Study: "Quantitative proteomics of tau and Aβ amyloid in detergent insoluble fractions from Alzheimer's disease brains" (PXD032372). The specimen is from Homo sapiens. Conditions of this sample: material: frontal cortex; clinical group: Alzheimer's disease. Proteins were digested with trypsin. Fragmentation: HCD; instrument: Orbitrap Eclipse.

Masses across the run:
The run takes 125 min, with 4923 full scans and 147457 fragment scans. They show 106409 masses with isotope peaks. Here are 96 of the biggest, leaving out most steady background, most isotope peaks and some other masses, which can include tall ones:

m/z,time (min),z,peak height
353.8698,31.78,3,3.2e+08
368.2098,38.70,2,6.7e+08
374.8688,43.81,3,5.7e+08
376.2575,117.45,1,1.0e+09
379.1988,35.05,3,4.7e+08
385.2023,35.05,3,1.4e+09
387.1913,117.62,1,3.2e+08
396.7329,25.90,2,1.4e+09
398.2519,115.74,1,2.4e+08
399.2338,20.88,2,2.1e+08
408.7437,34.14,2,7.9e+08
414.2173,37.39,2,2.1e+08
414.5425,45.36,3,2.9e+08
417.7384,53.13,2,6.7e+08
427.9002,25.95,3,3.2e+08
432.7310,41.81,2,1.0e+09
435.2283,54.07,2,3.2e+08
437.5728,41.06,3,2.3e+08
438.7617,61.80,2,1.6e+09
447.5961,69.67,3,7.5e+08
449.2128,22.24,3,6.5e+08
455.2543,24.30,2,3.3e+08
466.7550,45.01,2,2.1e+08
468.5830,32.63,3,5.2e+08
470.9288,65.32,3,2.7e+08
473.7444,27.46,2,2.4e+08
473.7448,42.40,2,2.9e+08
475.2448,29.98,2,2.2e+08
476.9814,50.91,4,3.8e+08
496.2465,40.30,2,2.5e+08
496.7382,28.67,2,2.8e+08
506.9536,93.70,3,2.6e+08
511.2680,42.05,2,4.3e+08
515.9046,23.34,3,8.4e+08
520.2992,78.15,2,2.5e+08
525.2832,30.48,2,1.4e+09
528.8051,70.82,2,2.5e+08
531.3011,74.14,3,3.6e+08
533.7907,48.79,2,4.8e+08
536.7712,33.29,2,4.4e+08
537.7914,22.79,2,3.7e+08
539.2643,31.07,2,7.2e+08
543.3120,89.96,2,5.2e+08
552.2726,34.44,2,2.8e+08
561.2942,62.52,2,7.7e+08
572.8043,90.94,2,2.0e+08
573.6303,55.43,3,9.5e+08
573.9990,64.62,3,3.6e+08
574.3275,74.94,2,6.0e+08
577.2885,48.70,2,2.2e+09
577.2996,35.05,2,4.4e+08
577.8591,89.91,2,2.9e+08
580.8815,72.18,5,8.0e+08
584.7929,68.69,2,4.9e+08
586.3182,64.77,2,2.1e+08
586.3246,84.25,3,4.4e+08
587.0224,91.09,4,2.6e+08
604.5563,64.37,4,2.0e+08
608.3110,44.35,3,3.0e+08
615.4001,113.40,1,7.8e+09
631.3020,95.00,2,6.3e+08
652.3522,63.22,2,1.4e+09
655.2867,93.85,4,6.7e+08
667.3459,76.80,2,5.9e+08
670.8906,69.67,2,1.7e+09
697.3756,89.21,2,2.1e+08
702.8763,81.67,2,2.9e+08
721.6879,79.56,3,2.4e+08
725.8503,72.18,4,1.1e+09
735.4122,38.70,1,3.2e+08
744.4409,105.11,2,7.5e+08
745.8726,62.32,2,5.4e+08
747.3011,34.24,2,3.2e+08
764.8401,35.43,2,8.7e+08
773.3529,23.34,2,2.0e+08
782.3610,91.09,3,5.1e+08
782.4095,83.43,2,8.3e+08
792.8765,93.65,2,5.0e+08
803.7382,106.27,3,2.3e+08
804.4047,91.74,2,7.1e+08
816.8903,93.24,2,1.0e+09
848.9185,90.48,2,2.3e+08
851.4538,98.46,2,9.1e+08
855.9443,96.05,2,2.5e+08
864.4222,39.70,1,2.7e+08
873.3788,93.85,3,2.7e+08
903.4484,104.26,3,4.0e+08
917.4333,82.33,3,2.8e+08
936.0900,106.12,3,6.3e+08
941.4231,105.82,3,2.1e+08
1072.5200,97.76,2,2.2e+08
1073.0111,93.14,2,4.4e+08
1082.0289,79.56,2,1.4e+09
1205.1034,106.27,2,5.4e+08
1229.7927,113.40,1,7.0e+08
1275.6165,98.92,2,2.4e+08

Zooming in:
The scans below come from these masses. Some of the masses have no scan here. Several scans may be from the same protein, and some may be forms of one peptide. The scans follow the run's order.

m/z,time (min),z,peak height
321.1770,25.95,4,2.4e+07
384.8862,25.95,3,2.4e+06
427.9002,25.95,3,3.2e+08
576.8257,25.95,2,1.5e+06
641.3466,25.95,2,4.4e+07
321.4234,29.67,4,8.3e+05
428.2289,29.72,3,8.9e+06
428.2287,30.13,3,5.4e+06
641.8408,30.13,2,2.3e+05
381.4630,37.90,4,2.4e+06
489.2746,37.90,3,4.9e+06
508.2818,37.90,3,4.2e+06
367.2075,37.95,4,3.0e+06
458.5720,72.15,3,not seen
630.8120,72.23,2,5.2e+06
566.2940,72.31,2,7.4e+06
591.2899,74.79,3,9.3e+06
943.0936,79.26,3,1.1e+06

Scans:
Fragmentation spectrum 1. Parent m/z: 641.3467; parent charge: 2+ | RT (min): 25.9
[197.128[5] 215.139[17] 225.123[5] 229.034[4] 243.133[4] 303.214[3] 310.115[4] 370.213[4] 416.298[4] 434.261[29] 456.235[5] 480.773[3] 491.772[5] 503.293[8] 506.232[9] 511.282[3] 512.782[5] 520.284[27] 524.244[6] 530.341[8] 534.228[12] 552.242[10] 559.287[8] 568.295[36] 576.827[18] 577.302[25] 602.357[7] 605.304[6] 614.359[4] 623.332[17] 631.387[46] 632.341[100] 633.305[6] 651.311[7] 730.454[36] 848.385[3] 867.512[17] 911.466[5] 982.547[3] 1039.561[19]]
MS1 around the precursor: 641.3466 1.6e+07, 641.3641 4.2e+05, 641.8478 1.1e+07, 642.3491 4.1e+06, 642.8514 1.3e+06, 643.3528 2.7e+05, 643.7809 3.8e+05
Ranked matches:
- ELGDHVTNLRK	firm, 99%
From: Ferritin heavy chain (FTH1, P02794)
Ion assignments:
215.139	a2
225.123	b2-18
243.133	b2
303.214	y2
310.115	internal-GDH
416.298	y3
434.261	y7^2
491.772	y8^2
511.282	y9-18^2
520.284	y9^2
524.244	a5
530.341	y4
534.228	b5-18
552.242	b5
559.287	b10-18^2
568.295	b10^2
576.827	y10^2
614.359	y5-17
631.387	y5
632.341	parent-18^2
633.305	b6-18
651.311	b6
730.454	y6
848.385	b8-18
867.512	y7
982.547	y8
1039.561	y9

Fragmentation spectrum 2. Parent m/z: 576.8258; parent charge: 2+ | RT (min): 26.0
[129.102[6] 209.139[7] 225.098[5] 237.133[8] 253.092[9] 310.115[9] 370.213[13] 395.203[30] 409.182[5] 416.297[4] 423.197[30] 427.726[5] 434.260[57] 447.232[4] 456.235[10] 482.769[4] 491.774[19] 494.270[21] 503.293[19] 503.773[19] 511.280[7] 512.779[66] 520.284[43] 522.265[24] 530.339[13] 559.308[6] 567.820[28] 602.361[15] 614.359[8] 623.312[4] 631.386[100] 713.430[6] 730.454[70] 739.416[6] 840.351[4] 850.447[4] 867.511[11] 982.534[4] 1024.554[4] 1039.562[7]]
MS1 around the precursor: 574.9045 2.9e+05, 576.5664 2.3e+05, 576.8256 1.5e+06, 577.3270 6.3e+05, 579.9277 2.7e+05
Compared with scan 1, this peptide measures about 129.04 Da lighter. The two peak together, so the shorter may have broken off the longer in the ion source. Shared peaks include scan 1's y5, y6, y7, y7^2, y8, y8^2, y9 and y9^2. Moved by the same mass, divided by the ion's charge: that scan's b5 to 423.197 (b4 here), b6 to 522.265 (b5 here), b10^2 to 503.773 (b9^2 here).
Ranked matches:
- LGDHVTNLRK	firm, 99%
From: Ferritin heavy chain (FTH1, P02794)
Ion assignments:
129.102	y1-18
209.139	internal-HV-28
225.098	internal-DH-28
237.133	internal-HV
253.092	internal-DH
310.115	internal-GDH
395.203	a4
409.182	internal-GDHV
416.297	y3
423.197	b4
434.260	y7^2
482.769	y8-18^2
491.774	y8^2
494.270	a5
503.773	b9^2
511.280	y9-18^2
520.284	y9^2
522.265	b5
530.339	y4
567.820	parent-18^2
614.359	y5-17
623.312	b6
631.386	y5
713.430	y6-17
730.454	y6
850.447	b8
867.511	y7
982.534	y8
1039.562	y9

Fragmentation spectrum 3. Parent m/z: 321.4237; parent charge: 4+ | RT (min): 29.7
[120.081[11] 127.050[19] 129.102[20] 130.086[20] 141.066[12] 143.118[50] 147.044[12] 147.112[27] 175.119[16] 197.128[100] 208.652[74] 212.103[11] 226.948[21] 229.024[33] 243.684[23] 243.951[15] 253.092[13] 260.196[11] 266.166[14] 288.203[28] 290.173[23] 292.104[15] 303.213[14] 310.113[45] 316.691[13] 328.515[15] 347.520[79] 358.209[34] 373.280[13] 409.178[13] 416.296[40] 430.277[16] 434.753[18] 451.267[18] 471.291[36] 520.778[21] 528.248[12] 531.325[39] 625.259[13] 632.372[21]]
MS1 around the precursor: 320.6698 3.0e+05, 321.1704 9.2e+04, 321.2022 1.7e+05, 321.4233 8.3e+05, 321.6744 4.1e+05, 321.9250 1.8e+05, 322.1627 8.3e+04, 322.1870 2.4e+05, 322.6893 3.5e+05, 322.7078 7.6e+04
Against scan 1, the neutral mass is about 0.99 Da heavier. The peaks in common include that scan's y2 and y3. Moved by the same mass, divided by the ion's charge: that scan's y4 to 531.325, y5 to 632.372, y7^2 to 434.753, y9^2 to 520.778.
Ranked matches:
- ELGDHVTN[Deamidated]LRK	firm, 99%
From: Ferritin heavy chain (FTH1, P02794)
Ion assignments:
129.102	y1-18
130.086	y1-17
147.112	y1
208.652	y3^2
253.092	internal-DH
266.166	y4^2
290.173	y7^3
303.213	y2
310.113	internal-GDH
316.691	y5^2
328.515	y8^3
347.520	y9^3
416.296	y3
434.753	y7^2
520.778	y9^2
531.325	y4
632.372	y5

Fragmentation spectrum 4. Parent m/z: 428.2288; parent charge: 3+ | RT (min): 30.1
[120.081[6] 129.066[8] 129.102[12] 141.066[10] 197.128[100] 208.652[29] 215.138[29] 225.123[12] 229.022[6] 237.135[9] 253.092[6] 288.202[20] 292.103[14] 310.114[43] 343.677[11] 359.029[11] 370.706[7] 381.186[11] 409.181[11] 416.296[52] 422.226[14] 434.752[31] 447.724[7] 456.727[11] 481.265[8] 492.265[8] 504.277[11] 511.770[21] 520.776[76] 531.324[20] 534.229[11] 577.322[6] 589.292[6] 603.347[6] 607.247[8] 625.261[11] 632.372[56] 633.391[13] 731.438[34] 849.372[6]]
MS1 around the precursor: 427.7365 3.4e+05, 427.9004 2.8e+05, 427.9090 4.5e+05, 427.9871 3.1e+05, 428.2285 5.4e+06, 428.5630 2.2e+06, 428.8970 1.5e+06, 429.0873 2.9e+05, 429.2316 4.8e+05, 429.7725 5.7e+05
Same neutral mass as scan 3, at another charge and at about the same time. Recurring here: that scan's y3, y3^2, y4, y5, y7^2 and y9^2.
Ranked matches:
- ELGDHVTN[Deamidated]LRK	firm, 99%
From: Ferritin heavy chain (FTH1, P02794)
Ion assignments:
129.102	y1-18
208.652	y3^2
215.138	a2
225.123	b2-18
237.135	internal-HV
253.092	internal-DH
310.114	internal-GDH
409.181	internal-GDHV
416.296	y3
422.226	parent-18^3
434.752	y7^2
492.265	y8^2
511.770	y9-18^2
520.776	y9^2
531.324	y4
534.229	b5-18
577.322	y10^2
632.372	y5
731.438	y6
849.372	b8-18

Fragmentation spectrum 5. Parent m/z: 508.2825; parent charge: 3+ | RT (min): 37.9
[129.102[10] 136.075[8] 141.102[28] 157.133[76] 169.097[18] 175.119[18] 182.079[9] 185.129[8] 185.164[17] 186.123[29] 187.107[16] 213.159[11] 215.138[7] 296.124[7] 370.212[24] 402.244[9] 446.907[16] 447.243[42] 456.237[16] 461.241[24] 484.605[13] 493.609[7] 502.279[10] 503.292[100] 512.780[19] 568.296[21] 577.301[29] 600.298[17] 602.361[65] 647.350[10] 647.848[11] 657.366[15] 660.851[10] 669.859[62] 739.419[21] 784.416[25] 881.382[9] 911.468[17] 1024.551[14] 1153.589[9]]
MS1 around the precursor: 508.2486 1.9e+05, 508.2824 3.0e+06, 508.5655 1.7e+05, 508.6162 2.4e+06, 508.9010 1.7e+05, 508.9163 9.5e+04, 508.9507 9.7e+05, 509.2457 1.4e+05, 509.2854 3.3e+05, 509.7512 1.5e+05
Ranked matches:
- AIK[Carbamidomethyl]ELGDHVTNLR	good, 90%
From: Ferritin heavy chain (FTH1, P02794)
Ion assignments:
157.133	a2
175.119	y1
185.129	b2
370.212	y6^2
402.244	y3
446.907	y11^3
456.237	y8^2
461.241	b8^2
484.605	y12^3
502.279	parent-18^3
503.292	y4
512.780	y9^2
568.296	y10-18^2
577.301	y10^2
602.361	y5
660.851	y11-18^2
669.859	y11^2
739.419	y6
784.416	b7
911.468	y8
1024.551	y9
1153.589	y10

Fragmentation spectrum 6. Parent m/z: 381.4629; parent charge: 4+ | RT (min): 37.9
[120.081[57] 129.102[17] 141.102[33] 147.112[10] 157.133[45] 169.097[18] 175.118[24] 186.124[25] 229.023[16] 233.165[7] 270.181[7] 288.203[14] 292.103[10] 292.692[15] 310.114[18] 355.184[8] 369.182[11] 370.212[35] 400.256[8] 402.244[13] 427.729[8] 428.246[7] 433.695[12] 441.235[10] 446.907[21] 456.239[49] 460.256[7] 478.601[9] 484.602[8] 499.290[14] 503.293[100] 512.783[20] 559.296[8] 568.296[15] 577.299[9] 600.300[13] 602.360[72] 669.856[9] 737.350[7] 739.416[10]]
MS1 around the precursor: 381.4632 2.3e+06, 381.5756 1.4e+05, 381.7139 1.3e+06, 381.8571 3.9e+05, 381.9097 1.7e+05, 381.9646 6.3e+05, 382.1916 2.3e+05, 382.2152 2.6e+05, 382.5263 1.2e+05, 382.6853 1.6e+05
Ranked matches:
- [Carbamidomethyl]-AIKELGDHVTNLR	tentative, 45%
- AIK[Carbamidomethyl]ELGDHVTNLR	tentative, 40%
From: Ferritin heavy chain (FTH1, P02794)
Ion assignments, assuming the first:
175.118	y1
288.203	y2
310.114	internal-GDH
370.212	y6^2
402.244	y3
427.729	y7^2
428.246	internal-KELG
456.239	y8^2
499.290	b4
503.293	y4
512.783	y9^2
568.296	y10-18^2
577.299	y10^2
602.360	y5
739.416	y6

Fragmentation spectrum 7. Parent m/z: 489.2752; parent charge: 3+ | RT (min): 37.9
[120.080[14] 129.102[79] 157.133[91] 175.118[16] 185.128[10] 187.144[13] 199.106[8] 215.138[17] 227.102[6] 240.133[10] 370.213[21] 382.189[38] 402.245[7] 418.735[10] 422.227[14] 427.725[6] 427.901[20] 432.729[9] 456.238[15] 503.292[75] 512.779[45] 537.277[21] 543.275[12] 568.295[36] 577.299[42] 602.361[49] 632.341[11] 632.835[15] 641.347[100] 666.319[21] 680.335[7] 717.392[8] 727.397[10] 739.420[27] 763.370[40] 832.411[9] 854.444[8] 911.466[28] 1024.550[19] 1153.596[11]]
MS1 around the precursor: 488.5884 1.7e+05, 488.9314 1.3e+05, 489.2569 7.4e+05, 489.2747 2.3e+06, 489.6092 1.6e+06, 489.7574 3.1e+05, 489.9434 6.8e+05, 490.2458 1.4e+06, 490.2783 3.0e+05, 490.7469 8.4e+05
Against scan 5, this peptide measures about 57.02 Da lighter. Recurring here: that scan's y6, y6^2, y8, y8^2, y9, y9^2, y10 and y10^2. Moved by the same mass, divided by the ion's charge: that scan's b7 to 727.397, b8^2 to 432.729, y11^2 to 641.347, y11^3 to 427.901.
Ranked matches:
- AIKELGDHVTNLR	firm, 99%
From: Ferritin heavy chain (FTH1, P02794)
Ion assignments:
157.133	a2
175.118	y1
185.128	b2
370.213	y6^2
402.245	y3
427.725	y7^2
427.901	y11^3
432.729	b8^2
456.238	y8^2
503.292	y4
512.779	y9^2
568.295	y10-18^2
577.299	y10^2
602.361	y5
632.341	y11-18^2
632.835	y11-17^2
641.347	y11^2
727.397	b7
739.420	y6
854.444	y7
911.466	y8
1024.550	y9
1153.596	y10

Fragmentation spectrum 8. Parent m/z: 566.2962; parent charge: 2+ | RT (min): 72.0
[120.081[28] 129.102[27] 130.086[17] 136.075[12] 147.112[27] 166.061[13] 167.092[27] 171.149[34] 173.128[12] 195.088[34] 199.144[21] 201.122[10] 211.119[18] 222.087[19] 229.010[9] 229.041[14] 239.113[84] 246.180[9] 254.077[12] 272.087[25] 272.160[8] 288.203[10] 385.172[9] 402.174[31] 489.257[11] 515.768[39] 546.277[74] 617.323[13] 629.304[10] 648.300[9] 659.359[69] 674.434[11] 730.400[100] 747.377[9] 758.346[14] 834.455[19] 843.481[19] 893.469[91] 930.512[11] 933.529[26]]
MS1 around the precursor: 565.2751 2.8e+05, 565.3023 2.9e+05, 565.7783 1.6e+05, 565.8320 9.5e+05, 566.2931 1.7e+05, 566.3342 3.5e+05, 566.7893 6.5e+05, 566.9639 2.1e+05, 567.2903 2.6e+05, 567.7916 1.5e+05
Ranked matches:
- THYLNEQVK	good, 90%
From: Ferritin heavy chain (FTH1, P02794)
Ion assignments:
129.102	y1-18
130.086	y1-17
136.075	immonium Y
147.112	y1
211.119	a2
239.113	b2
246.180	y2
402.174	b3
515.768	y8^2
617.323	y5
629.304	b5
730.400	y6
758.346	b6
893.469	y7

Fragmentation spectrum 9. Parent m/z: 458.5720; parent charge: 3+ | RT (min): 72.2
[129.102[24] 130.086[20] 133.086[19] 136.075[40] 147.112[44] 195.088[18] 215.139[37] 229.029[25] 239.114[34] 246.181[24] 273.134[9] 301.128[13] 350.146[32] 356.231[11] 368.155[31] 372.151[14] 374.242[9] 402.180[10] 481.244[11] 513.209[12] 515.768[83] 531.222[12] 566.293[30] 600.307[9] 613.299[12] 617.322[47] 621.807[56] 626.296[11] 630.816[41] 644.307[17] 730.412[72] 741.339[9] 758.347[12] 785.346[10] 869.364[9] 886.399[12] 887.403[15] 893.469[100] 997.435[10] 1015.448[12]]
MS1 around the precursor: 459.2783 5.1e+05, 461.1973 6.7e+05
Compared with scan 8, the neutral mass is about 242.12 Da heavier. The peaks in common include that scan's y1, y2, y5, y6, y7 and y8^2.
Ranked matches:
- IETHYLNEQVK	firm, 99%
From: Ferritin heavy chain (FTH1, P02794)
Ion assignments:
129.102	y1-18
130.086	y1-17
136.075	immonium Y
147.112	y1
215.139	a2
239.114	internal-TH
246.181	y2
273.134	internal-HY-28
301.128	internal-HY
350.146	internal-ETH-18
356.231	y3-18
368.155	internal-ETH
372.151	internal-NEQ
374.242	y3
402.180	internal-THY
481.244	b4
515.768	y8^2
531.222	internal-ETHY
566.293	y9^2
600.307	y5-17
617.322	y5
621.807	y10-18^2
626.296	b5-18
630.816	y10^2
644.307	b5
730.412	y6
893.469	y7

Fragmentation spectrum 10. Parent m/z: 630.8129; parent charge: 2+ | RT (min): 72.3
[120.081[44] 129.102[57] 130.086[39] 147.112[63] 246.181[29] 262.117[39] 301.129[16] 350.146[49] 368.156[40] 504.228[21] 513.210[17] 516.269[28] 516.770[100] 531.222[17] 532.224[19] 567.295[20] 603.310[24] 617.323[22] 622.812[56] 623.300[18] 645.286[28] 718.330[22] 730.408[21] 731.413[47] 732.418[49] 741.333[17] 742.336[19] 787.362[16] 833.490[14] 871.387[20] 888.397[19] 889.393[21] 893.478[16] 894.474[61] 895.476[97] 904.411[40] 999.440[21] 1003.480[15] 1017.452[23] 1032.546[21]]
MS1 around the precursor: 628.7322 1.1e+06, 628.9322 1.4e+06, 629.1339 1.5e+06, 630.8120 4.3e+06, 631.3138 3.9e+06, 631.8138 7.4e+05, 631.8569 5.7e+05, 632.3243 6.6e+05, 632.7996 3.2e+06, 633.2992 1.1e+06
Against scan 9, the neutral mass is about 113.08 Da lighter. Recurring here: scan 9's y1, y2, y5, y6 and y7. Shifted by that mass: scan 9's b4 to 368.156 (b3 here), b5 to 531.222 (b4 here).
Ranked matches:
- ETHYLNEQVK	firm, 99%
From: Ferritin heavy chain (FTH1, P02794)
Ion assignments:
129.102	y1-18
130.086	y1-17
147.112	y1
246.181	y2
350.146	b3-18
368.156	b3
513.210	b4-18
531.222	b4
617.323	y5
730.408	y6
893.478	y7

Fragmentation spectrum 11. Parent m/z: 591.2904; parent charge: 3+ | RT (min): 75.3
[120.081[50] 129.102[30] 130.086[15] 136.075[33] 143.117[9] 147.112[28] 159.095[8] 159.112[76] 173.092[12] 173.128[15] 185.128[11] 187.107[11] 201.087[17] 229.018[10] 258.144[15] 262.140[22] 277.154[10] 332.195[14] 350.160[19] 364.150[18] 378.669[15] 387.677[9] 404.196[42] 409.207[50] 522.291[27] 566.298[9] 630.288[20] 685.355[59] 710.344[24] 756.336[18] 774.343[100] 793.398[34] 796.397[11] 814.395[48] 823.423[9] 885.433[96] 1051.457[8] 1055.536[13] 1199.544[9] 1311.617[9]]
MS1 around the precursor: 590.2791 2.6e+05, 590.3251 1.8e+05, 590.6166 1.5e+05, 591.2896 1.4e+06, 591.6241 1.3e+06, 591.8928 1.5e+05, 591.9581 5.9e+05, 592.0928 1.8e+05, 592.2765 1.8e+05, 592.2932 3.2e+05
Ranked matches:
- KM[Oxidation]GAPESGLAEYLFDK	firm, 99%
From: Ferritin heavy chain (FTH1, P02794)
Ion assignments:
120.081	immonium F
129.102	y1-18
130.086	y1-17
136.075	immonium Y
147.112	y1
173.092	internal-AE-28
185.128	internal-LA
201.087	internal-AE
258.144	internal-SGL
262.140	y2
277.154	internal-YL
350.160	b7-18^2
364.150	internal-AEY
378.669	b8-18^2
387.677	b8^2
404.196	b4
409.207	y3
522.291	y4
630.288	b6
685.355	y5
710.344	b8-64
756.336	b8-18
774.343	b8
814.395	y6
823.423	b9-64
885.433	y7
1055.536	y9

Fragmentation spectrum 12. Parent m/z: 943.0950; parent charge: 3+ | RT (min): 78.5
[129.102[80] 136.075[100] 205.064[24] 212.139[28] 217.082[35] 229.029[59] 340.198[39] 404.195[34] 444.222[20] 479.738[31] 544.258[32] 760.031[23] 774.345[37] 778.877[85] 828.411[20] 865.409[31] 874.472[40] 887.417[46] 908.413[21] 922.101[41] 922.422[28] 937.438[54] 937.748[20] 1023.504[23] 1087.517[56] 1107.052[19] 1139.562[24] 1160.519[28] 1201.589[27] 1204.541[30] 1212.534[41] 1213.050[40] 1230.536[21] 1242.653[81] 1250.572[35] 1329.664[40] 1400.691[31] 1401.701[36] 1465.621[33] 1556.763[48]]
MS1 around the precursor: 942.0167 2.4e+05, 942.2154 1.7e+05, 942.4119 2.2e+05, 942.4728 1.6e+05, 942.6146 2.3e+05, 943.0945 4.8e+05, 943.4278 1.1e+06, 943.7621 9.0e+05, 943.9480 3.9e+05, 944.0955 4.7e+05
Ranked matches:
- KM[Oxidation]GAPESGLAEYLFDKHTLGDSDNES	tentative, 60%
From: Ferritin heavy chain (FTH1, P02794), if the peptide is right
Ion assignments:
136.075	immonium Y
212.139	b2-64
217.082	y2-18
340.198	b4-64
404.195	b4
444.222	b9^2
479.738	b10^2
544.258	b11^2
774.345	b8
887.417	b9
937.438	parent-17^3
1023.504	b11-64
1087.517	b11
1212.534	y22^2
1250.572	b12

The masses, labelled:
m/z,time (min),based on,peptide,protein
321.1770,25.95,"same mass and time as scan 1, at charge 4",ELGDHVTNLRK,FTH1
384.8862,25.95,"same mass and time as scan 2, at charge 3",LGDHVTNLRK,FTH1
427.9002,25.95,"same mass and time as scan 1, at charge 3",ELGDHVTNLRK,FTH1
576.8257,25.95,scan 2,LGDHVTNLRK,FTH1
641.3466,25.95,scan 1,ELGDHVTNLRK,FTH1
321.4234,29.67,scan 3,ELGDHVTN[Deamidated]LRK,FTH1
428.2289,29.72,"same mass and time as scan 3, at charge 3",ELGDHVTN[Deamidated]LRK,FTH1
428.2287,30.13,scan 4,ELGDHVTN[Deamidated]LRK,FTH1
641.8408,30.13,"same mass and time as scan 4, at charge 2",ELGDHVTN[Deamidated]LRK,FTH1
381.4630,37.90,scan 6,[Carbamidomethyl]-AIKELGDHVTNLR (site uncertain),FTH1
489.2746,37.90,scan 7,AIKELGDHVTNLR,FTH1
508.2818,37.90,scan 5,AIK[Carbamidomethyl]ELGDHVTNLR,FTH1
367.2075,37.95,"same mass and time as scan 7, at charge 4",AIKELGDHVTNLR,FTH1
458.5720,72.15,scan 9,IETHYLNEQVK,FTH1
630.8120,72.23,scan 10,ETHYLNEQVK,FTH1
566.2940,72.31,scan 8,THYLNEQVK,FTH1
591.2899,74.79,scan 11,KM[Oxidation]GAPESGLAEYLFDK,FTH1
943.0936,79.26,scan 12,KM[Oxidation]GAPESGLAEYLFDKHTLGDSDNES (uncertain),"FTH1, if the peptide is right"

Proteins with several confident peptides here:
- Scans 1, 2, 3, 4, 5, 6, 7, 8, 9, 10 and 11: 7 peptides of Ferritin heavy chain (FTH1, P02794). These scans cover residues 134-173 of its 183 residues. Scan 12 may belong here too.